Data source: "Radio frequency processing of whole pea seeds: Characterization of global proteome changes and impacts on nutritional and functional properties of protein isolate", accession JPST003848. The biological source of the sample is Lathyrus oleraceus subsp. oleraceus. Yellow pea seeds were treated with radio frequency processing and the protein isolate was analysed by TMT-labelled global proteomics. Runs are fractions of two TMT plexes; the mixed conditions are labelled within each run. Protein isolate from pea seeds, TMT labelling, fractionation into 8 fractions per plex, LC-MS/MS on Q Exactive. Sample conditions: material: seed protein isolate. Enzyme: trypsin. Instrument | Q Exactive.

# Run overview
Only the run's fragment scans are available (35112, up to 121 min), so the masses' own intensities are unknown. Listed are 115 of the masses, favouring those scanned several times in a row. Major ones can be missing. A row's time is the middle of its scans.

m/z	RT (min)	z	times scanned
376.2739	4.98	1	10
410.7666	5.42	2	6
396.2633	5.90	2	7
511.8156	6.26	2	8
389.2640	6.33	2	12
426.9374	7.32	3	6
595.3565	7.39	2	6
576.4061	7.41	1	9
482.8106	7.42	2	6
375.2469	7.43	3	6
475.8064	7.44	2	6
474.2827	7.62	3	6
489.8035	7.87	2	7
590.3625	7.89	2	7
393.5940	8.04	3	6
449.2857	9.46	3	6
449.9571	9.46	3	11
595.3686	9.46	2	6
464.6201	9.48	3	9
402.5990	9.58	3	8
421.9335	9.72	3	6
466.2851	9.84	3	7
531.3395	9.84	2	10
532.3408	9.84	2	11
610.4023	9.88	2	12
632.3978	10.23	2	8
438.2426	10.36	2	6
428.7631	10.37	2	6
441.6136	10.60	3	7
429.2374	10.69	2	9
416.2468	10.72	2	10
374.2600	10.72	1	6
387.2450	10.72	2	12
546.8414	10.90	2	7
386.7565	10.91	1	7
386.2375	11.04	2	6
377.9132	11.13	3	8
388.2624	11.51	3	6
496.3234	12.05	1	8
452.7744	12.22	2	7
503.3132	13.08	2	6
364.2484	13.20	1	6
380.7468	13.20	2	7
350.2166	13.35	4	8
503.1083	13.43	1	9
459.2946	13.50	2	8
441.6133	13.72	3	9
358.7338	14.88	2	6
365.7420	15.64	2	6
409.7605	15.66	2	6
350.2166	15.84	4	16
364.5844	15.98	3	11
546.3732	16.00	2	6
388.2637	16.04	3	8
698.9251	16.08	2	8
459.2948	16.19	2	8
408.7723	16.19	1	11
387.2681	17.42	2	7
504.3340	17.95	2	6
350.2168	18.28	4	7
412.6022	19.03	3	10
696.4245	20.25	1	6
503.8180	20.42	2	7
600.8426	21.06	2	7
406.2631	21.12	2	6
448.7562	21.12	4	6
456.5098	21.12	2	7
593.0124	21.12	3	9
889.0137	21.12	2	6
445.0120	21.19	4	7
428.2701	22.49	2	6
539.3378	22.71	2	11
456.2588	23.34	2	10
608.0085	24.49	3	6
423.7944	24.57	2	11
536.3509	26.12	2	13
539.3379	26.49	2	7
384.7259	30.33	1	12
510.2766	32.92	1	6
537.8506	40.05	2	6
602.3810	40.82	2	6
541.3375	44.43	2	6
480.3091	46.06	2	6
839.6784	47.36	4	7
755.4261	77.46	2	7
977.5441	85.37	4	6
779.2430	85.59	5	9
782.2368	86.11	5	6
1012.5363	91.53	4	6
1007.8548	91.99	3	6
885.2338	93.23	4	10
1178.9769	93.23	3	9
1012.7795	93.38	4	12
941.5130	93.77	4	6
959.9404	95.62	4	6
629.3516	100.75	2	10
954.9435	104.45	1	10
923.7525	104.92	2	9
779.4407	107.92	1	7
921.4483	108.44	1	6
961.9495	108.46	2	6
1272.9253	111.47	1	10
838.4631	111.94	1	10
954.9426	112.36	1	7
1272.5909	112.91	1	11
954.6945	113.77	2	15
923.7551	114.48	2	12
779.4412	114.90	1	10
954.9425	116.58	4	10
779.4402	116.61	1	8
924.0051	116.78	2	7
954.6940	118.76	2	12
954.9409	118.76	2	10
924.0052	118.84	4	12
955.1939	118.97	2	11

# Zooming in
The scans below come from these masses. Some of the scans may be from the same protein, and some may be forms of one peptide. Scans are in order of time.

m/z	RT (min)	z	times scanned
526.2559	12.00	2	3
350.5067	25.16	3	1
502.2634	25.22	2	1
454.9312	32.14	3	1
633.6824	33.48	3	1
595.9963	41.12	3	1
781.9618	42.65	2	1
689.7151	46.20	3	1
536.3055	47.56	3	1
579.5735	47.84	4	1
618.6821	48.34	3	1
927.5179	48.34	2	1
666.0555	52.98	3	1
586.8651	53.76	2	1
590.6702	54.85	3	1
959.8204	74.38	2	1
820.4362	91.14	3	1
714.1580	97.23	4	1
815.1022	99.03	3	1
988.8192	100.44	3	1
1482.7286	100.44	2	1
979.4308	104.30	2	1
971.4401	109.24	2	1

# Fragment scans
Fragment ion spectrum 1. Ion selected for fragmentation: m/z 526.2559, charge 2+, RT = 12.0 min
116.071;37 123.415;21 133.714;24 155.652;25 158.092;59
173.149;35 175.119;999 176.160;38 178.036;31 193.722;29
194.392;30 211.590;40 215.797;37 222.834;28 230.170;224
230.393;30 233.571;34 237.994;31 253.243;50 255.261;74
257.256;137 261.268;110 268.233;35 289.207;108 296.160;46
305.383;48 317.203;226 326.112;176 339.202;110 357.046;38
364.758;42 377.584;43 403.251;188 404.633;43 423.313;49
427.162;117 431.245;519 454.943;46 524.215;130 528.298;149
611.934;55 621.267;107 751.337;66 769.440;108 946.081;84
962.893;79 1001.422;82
Annotated peaks: 158.092 y1-NH3; 175.119 y1; 230.170 tag ion; 289.207 a1; 296.160 internal-PPT; 317.203 b1; 326.112 y2; 403.251 a2; 427.162 y3; 431.245 b2; 524.215 y4; 528.298 b3; 621.267 y5
Peptide matches:
1) [+229.1629]-SNPPTC[+47.9847]R	40%

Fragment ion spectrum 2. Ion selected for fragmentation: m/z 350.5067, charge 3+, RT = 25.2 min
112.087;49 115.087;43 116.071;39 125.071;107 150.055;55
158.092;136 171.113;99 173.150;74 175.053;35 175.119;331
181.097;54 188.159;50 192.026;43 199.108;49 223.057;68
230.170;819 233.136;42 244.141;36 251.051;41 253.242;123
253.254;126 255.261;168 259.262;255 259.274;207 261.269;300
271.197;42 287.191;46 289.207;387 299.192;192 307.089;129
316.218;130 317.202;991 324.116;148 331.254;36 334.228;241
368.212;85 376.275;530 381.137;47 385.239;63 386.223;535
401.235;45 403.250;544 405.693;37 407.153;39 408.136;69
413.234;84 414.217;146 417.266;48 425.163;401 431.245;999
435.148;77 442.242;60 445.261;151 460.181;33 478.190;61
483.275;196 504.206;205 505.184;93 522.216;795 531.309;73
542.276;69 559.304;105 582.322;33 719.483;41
Annotated peaks: 112.087 immonium R-NH3; 158.092 y1-NH3; 171.113 internal-PT-CO; 175.119 y1; 181.097 internal-PT-H2O; 199.108 internal-PT; 223.057 internal-TC[+45.9877]-CO; 230.170 tag ion; 251.051 internal-TC[+45.9877]; 289.207 a1; 307.089 y2-NH3; 317.202 b1; 324.116 y2; 403.250 a2; 407.153 y3-H2O; 408.136 y3-NH3; 413.234 b2-H2O; 414.217 b2-NH3; 425.163 y3; 431.245 b2; 504.206 y4-H2O; 505.184 y4-NH3; 522.216 y4
Peptide matches:
1) [+229.1629]-SNPPTC[+45.9877]R	90%

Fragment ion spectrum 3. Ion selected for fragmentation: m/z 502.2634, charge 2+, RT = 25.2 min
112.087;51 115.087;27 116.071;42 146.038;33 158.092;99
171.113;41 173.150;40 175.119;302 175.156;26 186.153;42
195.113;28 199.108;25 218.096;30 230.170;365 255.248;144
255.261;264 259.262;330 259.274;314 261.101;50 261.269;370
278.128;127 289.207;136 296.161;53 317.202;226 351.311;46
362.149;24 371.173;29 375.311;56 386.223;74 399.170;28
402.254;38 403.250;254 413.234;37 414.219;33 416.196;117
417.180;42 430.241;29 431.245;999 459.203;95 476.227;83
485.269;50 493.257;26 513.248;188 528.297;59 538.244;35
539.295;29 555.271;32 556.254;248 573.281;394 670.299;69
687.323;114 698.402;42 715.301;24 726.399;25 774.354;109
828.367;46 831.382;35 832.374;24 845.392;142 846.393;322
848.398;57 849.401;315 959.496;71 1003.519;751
Relative to scan 2, the neutral mass is about 45.99 Da lighter. Recurring here: that scan's b1, b2 and y1. Shifted by that mass: scan 2's y2 to 278.128, y4 to 476.227.
Annotated peaks: 112.087 immonium R-NH3; 158.092 y1-NH3; 171.113 internal-PT-CO; 175.119 y1; 195.113 internal-PP; 199.108 internal-PT; 230.170 tag ion; 261.101 y2-NH3; 278.128 y2; 289.207 a1; 296.161 internal-PPT; 317.202 b1; 362.149 y3-NH3; 399.170 internal-PPTC; 403.250 a2; 413.234 b2-H2O; 414.219 b2-NH3; 431.245 b2; 459.203 y4-NH3; 476.227 y4; 493.257 precursor-H2O 2+; 528.297 b3; 555.271 y5-H2O; 556.254 y5-NH3; 573.281 y5; 670.299 y6-NH3; 687.323 y6; 698.402 a5; 726.399 b5; 1003.519 precursor
Peptide matches:
1) [+229.1629]-SNPPTCR	70%

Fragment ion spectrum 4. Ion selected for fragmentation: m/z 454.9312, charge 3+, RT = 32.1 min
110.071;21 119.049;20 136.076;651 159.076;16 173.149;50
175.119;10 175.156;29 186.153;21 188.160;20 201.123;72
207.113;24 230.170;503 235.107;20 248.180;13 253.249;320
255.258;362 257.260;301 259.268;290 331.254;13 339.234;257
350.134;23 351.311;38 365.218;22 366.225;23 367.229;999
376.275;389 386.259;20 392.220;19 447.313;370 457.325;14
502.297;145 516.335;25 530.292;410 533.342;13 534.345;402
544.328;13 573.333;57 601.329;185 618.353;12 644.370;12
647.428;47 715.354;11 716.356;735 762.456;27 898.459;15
Annotated peaks: 110.071 immonium H; 136.076 immonium Y; 159.076 internal-SA; 201.123 internal-LS; 207.113 internal-YA-CO; 230.170 tag ion; 235.107 internal-YA; 339.234 a1; 350.134 internal-YAD; 367.229 b1; 376.275 y1; 447.313 y2; 502.297 a2; 516.335 y3-H2O; 530.292 b2; 534.345 y3; 573.333 a3; 601.329 b3; 647.428 y4; 716.356 b4; 762.456 y5; 898.459 b6-H2O
Peptide matches:
1) (tmt)-HYADLSAK(tmt)	99%

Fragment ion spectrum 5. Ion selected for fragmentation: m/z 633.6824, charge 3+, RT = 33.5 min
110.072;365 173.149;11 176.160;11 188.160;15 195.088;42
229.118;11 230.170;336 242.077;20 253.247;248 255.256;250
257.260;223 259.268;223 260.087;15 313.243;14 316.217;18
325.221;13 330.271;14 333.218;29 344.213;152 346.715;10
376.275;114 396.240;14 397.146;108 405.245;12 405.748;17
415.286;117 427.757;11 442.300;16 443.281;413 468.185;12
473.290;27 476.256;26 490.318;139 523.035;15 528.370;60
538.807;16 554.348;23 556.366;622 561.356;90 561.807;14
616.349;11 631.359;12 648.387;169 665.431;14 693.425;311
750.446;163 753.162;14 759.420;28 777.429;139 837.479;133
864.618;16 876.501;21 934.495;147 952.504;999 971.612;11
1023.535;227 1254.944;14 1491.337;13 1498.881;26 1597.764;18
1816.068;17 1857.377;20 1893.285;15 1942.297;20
Annotated peaks: 110.072 immonium H; 195.088 internal-HG; 229.118 internal-VE; 230.170 tag ion; 242.077 internal-GSD-H2O; 260.087 internal-GSD; 316.217 a1; 344.213 b1; 376.275 y1; 397.146 internal-HGSD; 415.286 a2; 443.281 b2; 473.290 y2-NH3; 490.318 y2; 528.370 a3; 556.366 b3; 561.356 y3; 561.807 b9 2+; 631.359 y4-NH3; 648.387 y4; 665.431 a4; 693.425 b4; 750.446 b5; 759.420 y5-H2O; 777.429 y5; 837.479 b6; 876.501 y6; 934.495 b7-H2O; 952.504 b7; 1023.535 b8
Peptide matches:
1) (tmt)-NVIHGSDAVESANK(tmt)	99%

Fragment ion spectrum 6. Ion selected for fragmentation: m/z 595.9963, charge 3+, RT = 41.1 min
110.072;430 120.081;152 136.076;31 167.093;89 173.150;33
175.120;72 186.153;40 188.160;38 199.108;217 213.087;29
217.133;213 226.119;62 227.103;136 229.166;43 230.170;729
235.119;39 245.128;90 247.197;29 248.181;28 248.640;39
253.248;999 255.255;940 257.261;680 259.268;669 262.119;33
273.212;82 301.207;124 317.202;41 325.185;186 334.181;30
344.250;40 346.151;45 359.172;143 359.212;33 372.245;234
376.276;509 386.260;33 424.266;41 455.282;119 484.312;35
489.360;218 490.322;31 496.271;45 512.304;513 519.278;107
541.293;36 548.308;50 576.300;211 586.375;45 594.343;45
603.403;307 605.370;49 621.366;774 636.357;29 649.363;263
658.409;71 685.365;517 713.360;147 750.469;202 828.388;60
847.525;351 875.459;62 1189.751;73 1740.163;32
Annotated peaks: 110.072 immonium H; 120.081 immonium F; 230.170 tag ion; 273.212 a1; 301.207 b1; 344.250 a2; 359.172 internal-PFN; 372.245 b2; 376.276 y1; 424.266 y5 2+; 455.282 b3-CH4SO; 489.360 y2; 512.304 b4-CH4SO; 519.278 b3; 548.308 a4; 576.300 b4; 586.375 y3-NH3; 603.403 y3; 649.363 b5-CH4SO; 685.365 a5; 713.360 b5; 750.469 y4; 847.525 y5; 875.459 b7-CH4SO
Peptide matches:
1) (tmt)-AAM(ox)GHPEPFNLK(tmt)	99%

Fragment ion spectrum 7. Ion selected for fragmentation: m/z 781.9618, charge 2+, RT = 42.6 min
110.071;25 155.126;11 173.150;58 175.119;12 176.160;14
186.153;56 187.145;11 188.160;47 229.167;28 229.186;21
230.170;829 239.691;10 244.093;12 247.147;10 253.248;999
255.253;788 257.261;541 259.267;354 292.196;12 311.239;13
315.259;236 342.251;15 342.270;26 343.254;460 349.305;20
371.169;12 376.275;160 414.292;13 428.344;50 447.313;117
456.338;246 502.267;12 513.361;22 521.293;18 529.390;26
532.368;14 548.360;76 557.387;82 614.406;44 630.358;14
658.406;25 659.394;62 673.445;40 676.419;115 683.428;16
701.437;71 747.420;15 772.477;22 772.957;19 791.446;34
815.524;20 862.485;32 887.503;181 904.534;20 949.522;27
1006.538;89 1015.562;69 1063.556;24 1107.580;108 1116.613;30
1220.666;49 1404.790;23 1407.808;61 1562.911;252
Annotated peaks: 230.170 tag ion; 315.259 a1; 343.254 b1; 376.275 y1; 428.344 a2; 447.313 y2; 456.338 b2; 529.390 a3; 548.360 y3; 557.387 b3; 614.406 b4; 658.406 y4-H2O; 659.394 y4-NH3; 673.445 a5; 676.419 y4; 683.428 b5-H2O; 701.437 b5; 772.477 b6; 772.957 precursor-H2O 2+; 791.446 y5; 862.485 y6; 887.503 b7; 949.522 y7; 1006.538 y8; 1015.562 b8; 1107.580 y9; 1116.613 b9; 1220.666 y10; 1562.911 precursor
Peptide matches:
1) (tmt)-LITGSADQTAK(tmt)	99%

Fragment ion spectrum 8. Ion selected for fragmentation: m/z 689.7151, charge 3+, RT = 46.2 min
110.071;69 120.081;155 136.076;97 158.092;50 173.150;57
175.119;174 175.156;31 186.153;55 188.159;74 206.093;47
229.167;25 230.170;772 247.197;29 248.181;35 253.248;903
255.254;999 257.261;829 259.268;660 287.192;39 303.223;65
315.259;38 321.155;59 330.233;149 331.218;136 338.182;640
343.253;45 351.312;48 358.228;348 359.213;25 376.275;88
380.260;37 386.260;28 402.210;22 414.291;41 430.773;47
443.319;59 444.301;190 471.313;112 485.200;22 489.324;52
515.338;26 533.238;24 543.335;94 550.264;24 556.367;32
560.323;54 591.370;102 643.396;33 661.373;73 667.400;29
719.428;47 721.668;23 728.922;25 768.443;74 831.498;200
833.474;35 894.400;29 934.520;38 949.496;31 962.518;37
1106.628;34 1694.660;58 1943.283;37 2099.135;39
Annotated peaks: 120.081 immonium F; 136.076 immonium Y; 158.092 y1-NH3; 175.119 y1; 230.170 tag ion; 303.223 a1; 321.155 y2-NH3; 331.218 b1; 338.182 y2; 444.301 b2; 533.238 y4-NH3; 550.264 y4; 556.367 internal-PTK(tmt); 591.370 b3; 719.428 b4; 768.443 internal-PTK(tmt)PD; 833.474 b5; 934.520 a6; 962.518 b6
Peptide matches:
1) (tmt)-TLFQNEPTK(tmt)PDYR	99%

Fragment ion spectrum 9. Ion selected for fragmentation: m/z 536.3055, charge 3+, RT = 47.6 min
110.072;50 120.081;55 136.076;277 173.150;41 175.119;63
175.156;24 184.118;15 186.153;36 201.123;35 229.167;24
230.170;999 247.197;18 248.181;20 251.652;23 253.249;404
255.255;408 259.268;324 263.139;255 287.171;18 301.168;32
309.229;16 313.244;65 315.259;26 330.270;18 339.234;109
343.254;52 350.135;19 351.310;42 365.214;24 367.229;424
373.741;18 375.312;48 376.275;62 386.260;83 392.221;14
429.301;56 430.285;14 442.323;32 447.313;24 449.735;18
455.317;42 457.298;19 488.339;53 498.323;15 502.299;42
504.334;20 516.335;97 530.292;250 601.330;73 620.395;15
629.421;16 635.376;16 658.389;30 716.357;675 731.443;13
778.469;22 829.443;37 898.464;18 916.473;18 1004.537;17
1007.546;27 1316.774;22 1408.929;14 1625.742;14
Compared with scan 4, this peptide measures about 244.12 Da heavier. The peaks in common include that scan's b1, b2, b3 and b4. Moved by the same mass: that scan's y1 to 620.395 (y3 here), y3 to 778.469 (y5 here).
Annotated peaks: 110.072 immonium H; 120.081 immonium F; 136.076 immonium Y; 184.118 b1 2+; 201.123 internal-LS; 230.170 tag ion; 263.139 y2; 301.168 b3 2+; 339.234 a1; 350.135 internal-YAD; 367.229 b1; 429.301 internal-AK(tmt); 449.735 b6-H2O 2+; 455.317 internal-K(tmt)P; 498.323 internal-SAK(tmt)-H2O; 502.299 a2; 516.335 internal-SAK(tmt); 530.292 b2; 601.330 b3; 620.395 y3; 629.421 internal-LSAK(tmt); 716.357 b4; 778.469 y5; 829.443 b5; 898.464 b6-H2O; 916.473 b6
Peptide matches:
1) (tmt)-HYADLSAK(tmt)PF	99%

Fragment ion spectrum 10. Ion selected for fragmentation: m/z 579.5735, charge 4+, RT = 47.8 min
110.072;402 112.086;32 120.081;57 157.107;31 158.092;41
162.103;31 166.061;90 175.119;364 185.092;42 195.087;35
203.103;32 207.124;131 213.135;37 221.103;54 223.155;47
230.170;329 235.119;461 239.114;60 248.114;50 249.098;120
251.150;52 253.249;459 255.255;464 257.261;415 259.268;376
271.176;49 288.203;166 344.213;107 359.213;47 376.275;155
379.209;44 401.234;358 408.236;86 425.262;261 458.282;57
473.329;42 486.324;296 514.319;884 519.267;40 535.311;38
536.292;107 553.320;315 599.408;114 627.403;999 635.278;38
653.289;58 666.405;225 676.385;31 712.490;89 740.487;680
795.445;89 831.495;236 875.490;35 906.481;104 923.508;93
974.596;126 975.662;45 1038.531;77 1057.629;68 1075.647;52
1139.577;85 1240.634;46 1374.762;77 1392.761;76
Annotated peaks: 110.072 immonium H; 112.086 immonium R-NH3; 157.107 y1-H2O; 158.092 y1-NH3; 175.119 y1; 185.092 internal-TT-H2O; 203.103 internal-TT; 207.124 internal-PH-CO; 213.135 y3 2+; 221.103 internal-HT-H2O; 223.155 internal-HL-CO; 230.170 tag ion; 235.119 internal-PH; 239.114 internal-HT; 251.150 internal-HL; 271.176 y2-NH3; 288.203 y2; 344.213 b1; 379.209 internal-LQH; 401.234 b2; 408.236 y3-NH3; 425.262 y3; 486.324 a3; 514.319 b3; 535.311 y4-H2O; 536.292 y4-NH3; 553.320 y4; 599.408 a4; 627.403 b4; 653.289 internal-PHTTTD; 666.405 y5; 712.490 a5; 740.487 b5; 795.445 y6; 906.481 y7-NH3; 923.508 y7; 974.596 b7; 1038.531 y8; 1057.629 b8-H2O; 1075.647 b8; 1139.577 y9; 1240.634 y10; 1374.762 b11-H2O; 1392.761 b11
Peptide matches:
1) (tmt)-NGLLLPHTTTDQELQHLR	99%

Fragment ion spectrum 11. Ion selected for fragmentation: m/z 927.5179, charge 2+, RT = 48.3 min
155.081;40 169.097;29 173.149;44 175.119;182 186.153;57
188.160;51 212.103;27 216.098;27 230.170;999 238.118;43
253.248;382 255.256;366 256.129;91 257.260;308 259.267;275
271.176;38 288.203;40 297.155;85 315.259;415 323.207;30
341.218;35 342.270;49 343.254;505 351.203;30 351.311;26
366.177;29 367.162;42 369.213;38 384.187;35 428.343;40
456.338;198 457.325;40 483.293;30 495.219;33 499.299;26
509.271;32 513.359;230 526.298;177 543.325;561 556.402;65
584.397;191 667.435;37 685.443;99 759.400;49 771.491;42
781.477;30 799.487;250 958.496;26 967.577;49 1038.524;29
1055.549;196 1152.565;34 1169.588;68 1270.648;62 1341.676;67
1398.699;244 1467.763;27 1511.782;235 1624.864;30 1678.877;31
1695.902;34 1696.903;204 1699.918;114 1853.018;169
Annotated peaks: 155.081 internal-PG; 169.097 internal-PA; 175.119 y1; 212.103 internal-NP; 216.098 internal-TN; 230.170 tag ion; 238.118 internal-PGT-H2O; 256.129 internal-PGT; 271.176 y2-NH3; 288.203 y2; 297.155 internal-PAQ; 315.259 a1; 343.254 b1; 369.213 internal-PGTI; 384.187 internal-ATNP; 428.343 a2; 456.338 b2; 513.359 b3; 526.298 y5-NH3; 543.325 y5; 556.402 a4; 584.397 b4; 667.435 b5-H2O; 685.443 b5; 759.400 y7; 771.491 a6; 781.477 b6-H2O; 799.487 b6; 958.496 y9; 967.577 b8; 1038.524 y10-NH3; 1055.549 y10; 1152.565 y11-NH3; 1169.588 y11; 1270.648 y12; 1341.676 y13; 1398.699 y14; 1511.782 y15
Peptide matches:
1) (tmt)-IIGATNPAQSEPGTIR	99%

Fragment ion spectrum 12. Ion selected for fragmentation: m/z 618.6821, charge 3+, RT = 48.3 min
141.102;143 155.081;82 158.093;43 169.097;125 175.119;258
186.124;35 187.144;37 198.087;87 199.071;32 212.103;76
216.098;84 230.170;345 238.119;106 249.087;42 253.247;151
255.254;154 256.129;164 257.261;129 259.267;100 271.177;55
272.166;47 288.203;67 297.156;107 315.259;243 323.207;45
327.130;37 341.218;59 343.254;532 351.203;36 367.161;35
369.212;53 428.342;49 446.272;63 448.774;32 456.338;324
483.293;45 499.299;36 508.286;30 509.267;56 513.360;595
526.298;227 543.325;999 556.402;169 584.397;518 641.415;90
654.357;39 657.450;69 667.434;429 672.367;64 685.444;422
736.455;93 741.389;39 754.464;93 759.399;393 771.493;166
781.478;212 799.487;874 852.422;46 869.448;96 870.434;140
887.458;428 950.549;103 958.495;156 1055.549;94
Same neutral mass as scan 11, at another charge and at about the same time. The peaks in common include scan 11's b5, b6, y1, y2, y5, y7, y9 and y10.
Annotated peaks: 141.102 internal-PA-CO; 155.081 internal-PG; 158.093 y1-NH3; 169.097 internal-PA; 175.119 y1; 186.124 y3-H2O 2+; 198.087 internal-TN-H2O; 212.103 internal-NP; 216.098 internal-TN; 230.170 tag ion; 238.119 internal-PGT-H2O; 256.129 internal-PGT; 271.177 y2-NH3; 272.166 y5 2+; 288.203 y2; 297.156 internal-PAQ; 315.259 a1; 343.254 b1; 369.212 internal-PGTI; 428.342 a2; 446.272 y4; 456.338 b2; 513.360 b3; 526.298 y5-NH3; 543.325 y5; 556.402 a4; 584.397 b4; 654.357 y6-H2O; 657.450 a5; 667.434 b5-H2O; 672.367 y6; 685.444 b5; 741.389 y7-H2O; 759.399 y7; 771.493 a6; 781.478 b6-H2O; 799.487 b6; 869.448 y8-H2O; 870.434 y8-NH3; 887.458 y8; 950.549 b8-NH3; 958.495 y9; 1055.549 y10
Peptide matches:
1) (tmt)-IIGATNPAQSEPGTIR	99%

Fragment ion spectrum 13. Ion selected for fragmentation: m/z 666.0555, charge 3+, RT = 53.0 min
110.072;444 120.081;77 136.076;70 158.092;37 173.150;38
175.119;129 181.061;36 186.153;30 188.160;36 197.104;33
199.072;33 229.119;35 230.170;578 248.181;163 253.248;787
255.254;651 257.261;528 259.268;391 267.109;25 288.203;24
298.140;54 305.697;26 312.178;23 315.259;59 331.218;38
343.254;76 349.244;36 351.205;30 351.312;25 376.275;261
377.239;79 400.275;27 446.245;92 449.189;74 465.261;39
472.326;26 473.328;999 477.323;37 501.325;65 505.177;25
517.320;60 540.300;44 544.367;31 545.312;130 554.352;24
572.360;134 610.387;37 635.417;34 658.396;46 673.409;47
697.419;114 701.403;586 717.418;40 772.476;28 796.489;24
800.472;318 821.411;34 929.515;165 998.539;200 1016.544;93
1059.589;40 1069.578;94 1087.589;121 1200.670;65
Annotated peaks: 110.072 immonium H; 229.119 internal-EV; 230.170 tag ion; 305.697 y3 2+; 315.259 a1; 343.254 b1; 376.275 y1; 400.275 b2; 473.328 y2; 501.325 b3; 544.367 a4; 554.352 b4-H2O; 572.360 b4; 610.387 y3; 673.409 a5; 697.419 y4; 701.403 b5; 772.476 a6; 796.489 y5; 800.472 b6; 929.515 b7; 998.539 b8-H2O; 1016.544 b8; 1059.589 a9; 1069.578 b9-H2O; 1087.589 b9; 1200.670 b10
Peptide matches:
1) (tmt)-IGTAEVESALVSHPK(tmt)	99%

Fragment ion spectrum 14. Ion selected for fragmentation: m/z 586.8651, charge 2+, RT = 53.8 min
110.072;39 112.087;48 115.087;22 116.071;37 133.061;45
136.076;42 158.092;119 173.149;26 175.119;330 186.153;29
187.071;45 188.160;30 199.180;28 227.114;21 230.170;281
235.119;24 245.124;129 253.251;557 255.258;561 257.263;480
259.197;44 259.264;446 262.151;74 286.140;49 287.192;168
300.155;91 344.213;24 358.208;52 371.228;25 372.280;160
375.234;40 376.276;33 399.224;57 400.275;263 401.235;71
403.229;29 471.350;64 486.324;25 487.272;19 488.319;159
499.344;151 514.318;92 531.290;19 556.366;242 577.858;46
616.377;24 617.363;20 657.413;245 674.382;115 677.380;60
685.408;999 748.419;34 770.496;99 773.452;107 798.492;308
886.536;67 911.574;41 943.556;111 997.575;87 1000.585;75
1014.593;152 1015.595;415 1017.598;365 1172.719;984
Annotated peaks: 112.087 immonium R-NH3; 158.092 y1-NH3; 175.119 y1; 230.170 tag ion; 245.124 y2-NH3; 259.197 a1; 262.151 y2; 286.140 internal-VGE; 287.192 b1; 300.155 internal-GEI; 358.208 y3-NH3; 372.280 a2; 375.234 y3; 399.224 internal-LVGE; 400.275 b2; 471.350 a3; 488.319 y4; 499.344 b3; 556.366 b4; 577.858 precursor-H2O 2+; 617.363 y5; 657.413 a5; 674.382 y6; 685.408 b5; 770.496 a6; 773.452 y7; 798.492 b6; 886.536 y8; 911.574 b7; 1172.719 precursor
Peptide matches:
1) (tmt)-GLVGEIISR	99%

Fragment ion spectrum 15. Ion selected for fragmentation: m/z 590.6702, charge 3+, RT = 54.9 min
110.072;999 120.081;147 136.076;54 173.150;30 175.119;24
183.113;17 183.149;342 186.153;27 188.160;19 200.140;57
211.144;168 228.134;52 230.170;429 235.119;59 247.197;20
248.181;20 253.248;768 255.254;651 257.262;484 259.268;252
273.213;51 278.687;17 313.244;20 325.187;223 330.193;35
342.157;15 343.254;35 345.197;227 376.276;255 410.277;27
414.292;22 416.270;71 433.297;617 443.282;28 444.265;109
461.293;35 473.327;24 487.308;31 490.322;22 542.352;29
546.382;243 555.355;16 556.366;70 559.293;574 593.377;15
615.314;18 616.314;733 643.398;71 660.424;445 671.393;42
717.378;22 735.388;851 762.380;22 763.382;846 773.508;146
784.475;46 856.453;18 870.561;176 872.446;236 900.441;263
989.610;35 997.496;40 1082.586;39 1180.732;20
Annotated peaks: 110.072 immonium H; 120.081 immonium F; 183.149 internal-PL-CO; 200.140 internal-LN-CO; 211.144 internal-PL; 228.134 internal-LN; 230.170 tag ion; 235.119 internal-HP; 325.187 internal-PLN; 342.157 internal-GFH; 345.197 b1; 376.276 y1; 416.270 a2; 433.297 y2; 444.265 b2; 546.382 y3; 559.293 b3; 616.314 b4; 643.398 y4-NH3; 660.424 y4; 735.388 a5; 763.382 b5; 773.508 y5; 870.561 y6; 872.446 a6; 900.441 b6; 997.496 b7
Peptide matches:
1) (tmt)-DVDGFHPLNIGK(tmt)	99%

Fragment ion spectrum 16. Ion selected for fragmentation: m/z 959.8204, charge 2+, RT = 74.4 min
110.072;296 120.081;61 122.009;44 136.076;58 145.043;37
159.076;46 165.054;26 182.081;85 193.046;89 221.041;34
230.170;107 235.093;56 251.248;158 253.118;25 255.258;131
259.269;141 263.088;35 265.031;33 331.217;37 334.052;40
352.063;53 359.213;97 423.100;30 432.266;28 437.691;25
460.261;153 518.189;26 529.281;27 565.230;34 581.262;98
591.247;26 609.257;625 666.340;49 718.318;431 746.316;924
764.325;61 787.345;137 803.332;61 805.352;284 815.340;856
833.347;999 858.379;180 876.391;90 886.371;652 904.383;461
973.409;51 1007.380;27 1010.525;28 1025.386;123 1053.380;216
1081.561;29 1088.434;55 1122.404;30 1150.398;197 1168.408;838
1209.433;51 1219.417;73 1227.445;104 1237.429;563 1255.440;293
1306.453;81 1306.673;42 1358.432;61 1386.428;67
Annotated peaks: 110.072 immonium H; 136.076 immonium Y; 159.076 internal-SA; 182.081 y1; 193.046 internal-AC[+45.9877]-CO; 221.041 internal-AC[+45.9877]; 230.170 tag ion; 235.093 internal-C[+45.9877]I-CO; 253.118 y2; 263.088 internal-C[+45.9877]I; 265.031 internal-C[+45.9877]D; 331.217 a1; 334.052 internal-C[+45.9877]DS-H2O; 352.063 internal-C[+45.9877]DS; 359.213 b1; 423.100 internal-SAC[+45.9877]D; 432.266 a2; 460.261 b2; 518.189 b7-H2O 2+; 581.262 a3; 591.247 b3-H2O; 609.257 b3; 718.318 a4; 746.316 b4; 805.352 a5; 815.340 b5-H2O; 833.347 b5; 876.391 a6; 886.371 b6-H2O; 904.383 b6; 1025.386 a7; 1053.380 b7; 1150.398 b8-H2O; 1168.408 b8; 1227.445 a9; 1237.429 b9-H2O; 1255.440 b9; 1386.428 b10-H2O
Peptide matches:
1) [+229.1629]-ETC[+45.9877]HSAC[+45.9877]DSC[+45.9877]IC[+45.9877]AY	90%

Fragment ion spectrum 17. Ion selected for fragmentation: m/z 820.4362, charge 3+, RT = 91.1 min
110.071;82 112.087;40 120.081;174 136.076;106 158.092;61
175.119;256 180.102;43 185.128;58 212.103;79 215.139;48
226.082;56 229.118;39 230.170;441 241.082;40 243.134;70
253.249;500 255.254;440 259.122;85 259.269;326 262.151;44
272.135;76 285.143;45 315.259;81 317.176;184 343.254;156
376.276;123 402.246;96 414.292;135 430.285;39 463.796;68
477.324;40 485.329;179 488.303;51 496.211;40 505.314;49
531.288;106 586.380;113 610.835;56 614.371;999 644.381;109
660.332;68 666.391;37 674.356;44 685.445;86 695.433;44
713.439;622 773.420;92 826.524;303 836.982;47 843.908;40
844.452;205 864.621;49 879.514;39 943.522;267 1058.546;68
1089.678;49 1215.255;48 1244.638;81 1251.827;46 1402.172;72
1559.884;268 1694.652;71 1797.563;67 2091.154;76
Annotated peaks: 112.087 immonium R-NH3; 158.092 y1-NH3; 175.119 y1; 185.128 internal-AL; 215.139 internal-LE-CO; 229.118 internal-EV; 230.170 tag ion; 243.134 internal-LE; 272.135 y2-NH3; 315.259 a1; 343.254 b1; 402.246 y3; 414.292 b2; 485.329 b3; 531.288 y4; 586.380 a4; 614.371 b4; 660.332 y5; 685.445 a5; 695.433 b5-H2O; 713.439 b5; 773.420 y6; 826.524 b6; 844.452 y7; 943.522 y8; 1058.546 y9; 1244.638 y10
Peptide matches:
1) (tmt)-LAAEVLM(ox)QNWDVALEELNR	99%

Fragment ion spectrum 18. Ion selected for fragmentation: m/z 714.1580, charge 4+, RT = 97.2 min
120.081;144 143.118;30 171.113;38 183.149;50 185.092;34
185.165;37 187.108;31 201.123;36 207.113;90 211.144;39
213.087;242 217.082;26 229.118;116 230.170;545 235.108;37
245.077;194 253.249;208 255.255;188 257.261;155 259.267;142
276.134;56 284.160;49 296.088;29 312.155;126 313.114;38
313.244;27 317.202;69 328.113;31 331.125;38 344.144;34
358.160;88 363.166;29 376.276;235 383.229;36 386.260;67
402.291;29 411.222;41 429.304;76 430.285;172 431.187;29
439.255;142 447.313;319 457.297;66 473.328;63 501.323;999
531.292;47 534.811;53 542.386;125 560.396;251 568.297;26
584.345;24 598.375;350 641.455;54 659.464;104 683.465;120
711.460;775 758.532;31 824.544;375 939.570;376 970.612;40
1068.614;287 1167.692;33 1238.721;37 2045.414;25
Annotated peaks: no ion series assigned
Peptide matches: no confident match

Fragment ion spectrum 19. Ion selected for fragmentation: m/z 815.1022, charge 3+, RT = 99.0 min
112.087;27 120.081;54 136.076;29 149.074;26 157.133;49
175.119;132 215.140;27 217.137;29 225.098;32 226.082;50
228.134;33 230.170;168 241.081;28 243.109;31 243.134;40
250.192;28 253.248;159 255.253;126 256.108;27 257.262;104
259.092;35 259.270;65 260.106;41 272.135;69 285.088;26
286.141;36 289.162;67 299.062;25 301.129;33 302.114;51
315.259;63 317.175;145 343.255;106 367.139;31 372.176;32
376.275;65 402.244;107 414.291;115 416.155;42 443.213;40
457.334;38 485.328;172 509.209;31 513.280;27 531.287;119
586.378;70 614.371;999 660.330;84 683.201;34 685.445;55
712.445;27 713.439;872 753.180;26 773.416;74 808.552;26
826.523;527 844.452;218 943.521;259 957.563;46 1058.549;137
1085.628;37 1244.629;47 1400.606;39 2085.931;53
Against scan 17, the neutral mass is about 16.00 Da lighter. Recurring here: scan 17's y3, y4, y5, y6, y7, y8, y9 and y10.
Annotated peaks: 112.087 immonium R-NH3; 175.119 y1; 215.140 internal-LE-CO; 228.134 internal-LN; 230.170 tag ion; 241.081 internal-EE-H2O; 243.109 internal-QN; 243.134 internal-LE; 259.092 internal-EE; 260.106 internal-MQ; 272.135 y2-NH3; 286.141 internal-DVA; 289.162 y2; 301.129 internal-NW; 302.114 internal-WD; 315.259 a1; 343.255 b1; 372.176 internal-LEE; 402.244 y3; 414.291 b2; 416.155 internal-NWD; 443.213 internal-ALEE; 457.334 a3; 485.328 b3; 513.280 y4-H2O; 531.287 y4; 586.378 a4; 614.371 b4; 660.330 y5; 685.445 a5; 713.439 b5; 773.416 y6; 826.523 b6; 844.452 y7; 943.521 y8; 957.563 b7; 1058.549 y9; 1085.628 b8; 1244.629 y10
Peptide matches:
1) (tmt)-LAAEVLMQNWDVALEELNR	99%

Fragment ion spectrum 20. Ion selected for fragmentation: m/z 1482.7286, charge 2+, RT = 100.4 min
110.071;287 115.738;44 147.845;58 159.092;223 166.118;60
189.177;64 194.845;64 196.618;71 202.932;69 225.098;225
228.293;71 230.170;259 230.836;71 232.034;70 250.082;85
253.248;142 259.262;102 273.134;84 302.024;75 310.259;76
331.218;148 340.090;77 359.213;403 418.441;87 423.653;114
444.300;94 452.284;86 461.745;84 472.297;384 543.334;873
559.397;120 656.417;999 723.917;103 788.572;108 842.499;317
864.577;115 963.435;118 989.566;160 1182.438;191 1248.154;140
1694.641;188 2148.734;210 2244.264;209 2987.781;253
Annotated peaks: 110.071 immonium H; 159.092 immonium W; 225.098 internal-HS; 230.170 tag ion; 331.218 a1; 359.213 b1; 444.300 a2; 472.297 b2; 543.334 b3; 656.417 b4; 842.499 b5; 989.566 b6
Peptide matches:
1) (tmt)-EIALWFPEGAANWESSLHSWIYE	90%

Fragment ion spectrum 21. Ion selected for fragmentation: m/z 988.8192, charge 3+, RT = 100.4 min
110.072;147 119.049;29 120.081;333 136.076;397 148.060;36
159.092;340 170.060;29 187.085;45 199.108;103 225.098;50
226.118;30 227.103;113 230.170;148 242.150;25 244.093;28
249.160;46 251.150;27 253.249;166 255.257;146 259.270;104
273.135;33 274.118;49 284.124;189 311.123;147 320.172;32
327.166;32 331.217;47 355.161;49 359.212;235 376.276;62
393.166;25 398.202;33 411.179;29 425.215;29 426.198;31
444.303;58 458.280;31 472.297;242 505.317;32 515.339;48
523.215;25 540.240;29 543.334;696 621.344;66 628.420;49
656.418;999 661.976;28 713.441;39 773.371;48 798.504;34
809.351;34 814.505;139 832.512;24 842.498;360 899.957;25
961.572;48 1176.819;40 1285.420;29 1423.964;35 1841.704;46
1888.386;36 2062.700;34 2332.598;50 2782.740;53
The same neutral mass as scan 20, at another charge and at about the same time. Recurring here: that scan's b1, b2, b3, b4 and b5.
Annotated peaks: 110.072 immonium H; 120.081 immonium F; 136.076 immonium Y; 148.060 y1; 159.092 immonium W; 199.108 internal-PE-CO; 225.098 internal-HS; 227.103 internal-PE; 230.170 tag ion; 251.150 internal-LH; 274.118 internal-SW; 284.124 internal-PEG; 311.123 y2; 331.217 a1; 355.161 internal-PEGA; 359.212 b1; 393.166 internal-HSW-H2O; 411.179 internal-HSW; 425.215 internal-SSLH; 426.198 internal-PEGAA; 444.303 a2; 472.297 b2; 515.339 a3; 540.240 internal-PEGAAN; 543.334 b3; 628.420 a4; 656.418 b4; 814.505 a5; 842.498 b5
Peptide matches:
1) (tmt)-EIALWFPEGAANWESSLHSWIYE	90%

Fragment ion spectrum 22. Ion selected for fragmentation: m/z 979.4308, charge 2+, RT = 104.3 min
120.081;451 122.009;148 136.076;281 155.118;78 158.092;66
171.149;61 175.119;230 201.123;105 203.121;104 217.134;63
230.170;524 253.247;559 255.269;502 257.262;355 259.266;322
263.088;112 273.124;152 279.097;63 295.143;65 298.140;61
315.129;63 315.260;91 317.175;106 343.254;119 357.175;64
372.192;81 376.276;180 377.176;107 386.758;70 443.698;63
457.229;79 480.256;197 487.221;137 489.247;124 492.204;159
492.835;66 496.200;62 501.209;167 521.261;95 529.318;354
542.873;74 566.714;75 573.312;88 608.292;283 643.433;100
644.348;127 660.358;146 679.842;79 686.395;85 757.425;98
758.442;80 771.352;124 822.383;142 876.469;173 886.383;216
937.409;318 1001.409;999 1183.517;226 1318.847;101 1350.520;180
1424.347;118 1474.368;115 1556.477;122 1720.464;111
Annotated peaks: 120.081 immonium F; 136.076 immonium Y; 230.170 tag ion; 521.261 b3; 608.292 b4; 771.352 b5; 822.383 b6-CH4SO; 886.383 b6; 937.409 b7-CH4SO; 1001.409 b7; 1183.517 b9-H2O; 1350.520 b10
Peptide matches:
1) [+229.1629]-SM[+15.9949]GSYDDISC[+45.9877]IVVMF	90%

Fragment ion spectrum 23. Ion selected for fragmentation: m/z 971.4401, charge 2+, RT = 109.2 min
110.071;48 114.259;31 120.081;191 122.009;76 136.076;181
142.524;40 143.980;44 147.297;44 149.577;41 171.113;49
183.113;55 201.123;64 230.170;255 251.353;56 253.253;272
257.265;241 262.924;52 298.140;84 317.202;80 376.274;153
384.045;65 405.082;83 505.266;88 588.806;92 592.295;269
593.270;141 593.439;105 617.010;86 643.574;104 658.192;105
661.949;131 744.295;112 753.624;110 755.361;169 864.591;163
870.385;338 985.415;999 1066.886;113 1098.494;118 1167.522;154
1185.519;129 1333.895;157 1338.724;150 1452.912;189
Compared with scan 22, this peptide measures about 15.98 Da lighter. Moved by the same mass: that scan's b5 to 755.361, b6 to 870.385, b7 to 985.415.
Annotated peaks: 120.081 immonium F; 136.076 immonium Y; 183.113 internal-IS-H2O; 201.123 internal-IS; 230.170 tag ion; 317.202 b1; 505.266 b3; 592.295 b4; 755.361 b5; 870.385 b6; 985.415 b7; 1098.494 b8; 1167.522 b9-H2O; 1185.519 b9
Peptide matches:
1) [+229.1629]-SMGSYDDISC[+45.9877]IVVMF	90%

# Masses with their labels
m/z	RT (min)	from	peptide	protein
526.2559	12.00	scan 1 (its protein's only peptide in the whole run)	[+229.1629]-SNPPTC[+47.9847]R (only a guess)	TI1236 (or a close relative), if the peptide is right (rests on one peptide)
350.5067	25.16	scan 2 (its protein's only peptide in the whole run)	[+229.1629]-SNPPTC[+45.9877]R	TI1236 (or a close relative) (rests on one peptide)
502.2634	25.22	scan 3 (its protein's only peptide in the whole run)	[+229.1629]-SNPPTCR (uncertain)	TI1236 (or a close relative), if the peptide is right (rests on one peptide)
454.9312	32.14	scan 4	(tmt)-HYADLSAK(tmt)	NDPK1
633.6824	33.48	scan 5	(tmt)-NVIHGSDAVESANK(tmt)	NDPK1
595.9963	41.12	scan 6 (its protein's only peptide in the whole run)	(tmt)-AAM(ox)GHPEPFNLK(tmt)	Aspartate-semialdehyde dehydrogenase-like protein (A0A9D4XWN3) (rests on one peptide)
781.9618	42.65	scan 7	(tmt)-LITGSADQTAK(tmt)	Eukaryotic translation initiation factor 3 subunit I (A0A9D5GUM0)
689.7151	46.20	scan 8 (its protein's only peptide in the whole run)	(tmt)-TLFQNEPTK(tmt)PDYR	GR (rests on one peptide)
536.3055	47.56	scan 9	(tmt)-HYADLSAK(tmt)PF	NDPK1
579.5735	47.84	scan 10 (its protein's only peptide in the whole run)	(tmt)-NGLLLPHTTTDQELQHLR	EIF6 (rests on one peptide)
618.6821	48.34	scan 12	(tmt)-IIGATNPAQSEPGTIR	NDPK1
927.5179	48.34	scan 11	(tmt)-IIGATNPAQSEPGTIR	NDPK1
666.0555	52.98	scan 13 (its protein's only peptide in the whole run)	(tmt)-IGTAEVESALVSHPK(tmt)	acetate--CoA ligase (A0A9D4Y095) (rests on one peptide)
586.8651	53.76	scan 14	(tmt)-GLVGEIISR	NDPK1 (or a close relative)
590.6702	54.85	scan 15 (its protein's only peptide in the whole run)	(tmt)-DVDGFHPLNIGK(tmt)	5,10-methylenetetrahydrofolate dehydrogenase-5,10-methenyltetrahydrofolate cyclohydrolase (Q9ZTV0) (rests on one peptide)
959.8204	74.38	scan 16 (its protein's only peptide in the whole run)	[+229.1629]-ETC[+45.9877]HSAC[+45.9877]DSC[+45.9877]IC[+45.9877]AY	TI1236 (rests on one peptide)
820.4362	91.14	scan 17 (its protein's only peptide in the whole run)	(tmt)-LAAEVLM(ox)QNWDVALEELNR	Eukaryotic translation initiation factor 3 subunit E (A0A9D4W7U7) (rests on one peptide)
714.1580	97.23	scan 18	no label	-
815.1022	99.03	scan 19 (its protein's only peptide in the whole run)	(tmt)-LAAEVLMQNWDVALEELNR	Eukaryotic translation initiation factor 3 subunit E (A0A9D4W7U7) (rests on one peptide)
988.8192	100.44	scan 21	(tmt)-EIALWFPEGAANWESSLHSWIYE	NDPK1
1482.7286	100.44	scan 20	(tmt)-EIALWFPEGAANWESSLHSWIYE	NDPK1
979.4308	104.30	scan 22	[+229.1629]-SM[+15.9949]GSYDDISC[+45.9877]IVVMF	protein-serine/threonine phosphatase (A0A9D4ZU94)
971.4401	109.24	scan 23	[+229.1629]-SMGSYDDISC[+45.9877]IVVMF	protein-serine/threonine phosphatase (A0A9D4ZU94)

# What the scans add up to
- Scans 2 and 16: 2 peptides of Seed trypsin/chymotrypsin inhibitor IVA (TI1236, Q41065). These scans cover residues 41-47 and 53-66 of its 96 residues. 1 of the peptides could also come from a close relative. Scans 1 and 3 may belong here too.
- Scans 4, 5, 9, 11, 12, 14, 20 and 21: 6 peptides of Nucleoside diphosphate kinase 1 (NDPK1, P47922). These scans cover residues 17-25, 49-58, 88-103 and 113-149 of its 149 residues. 1 of the peptides could also come from a close relative.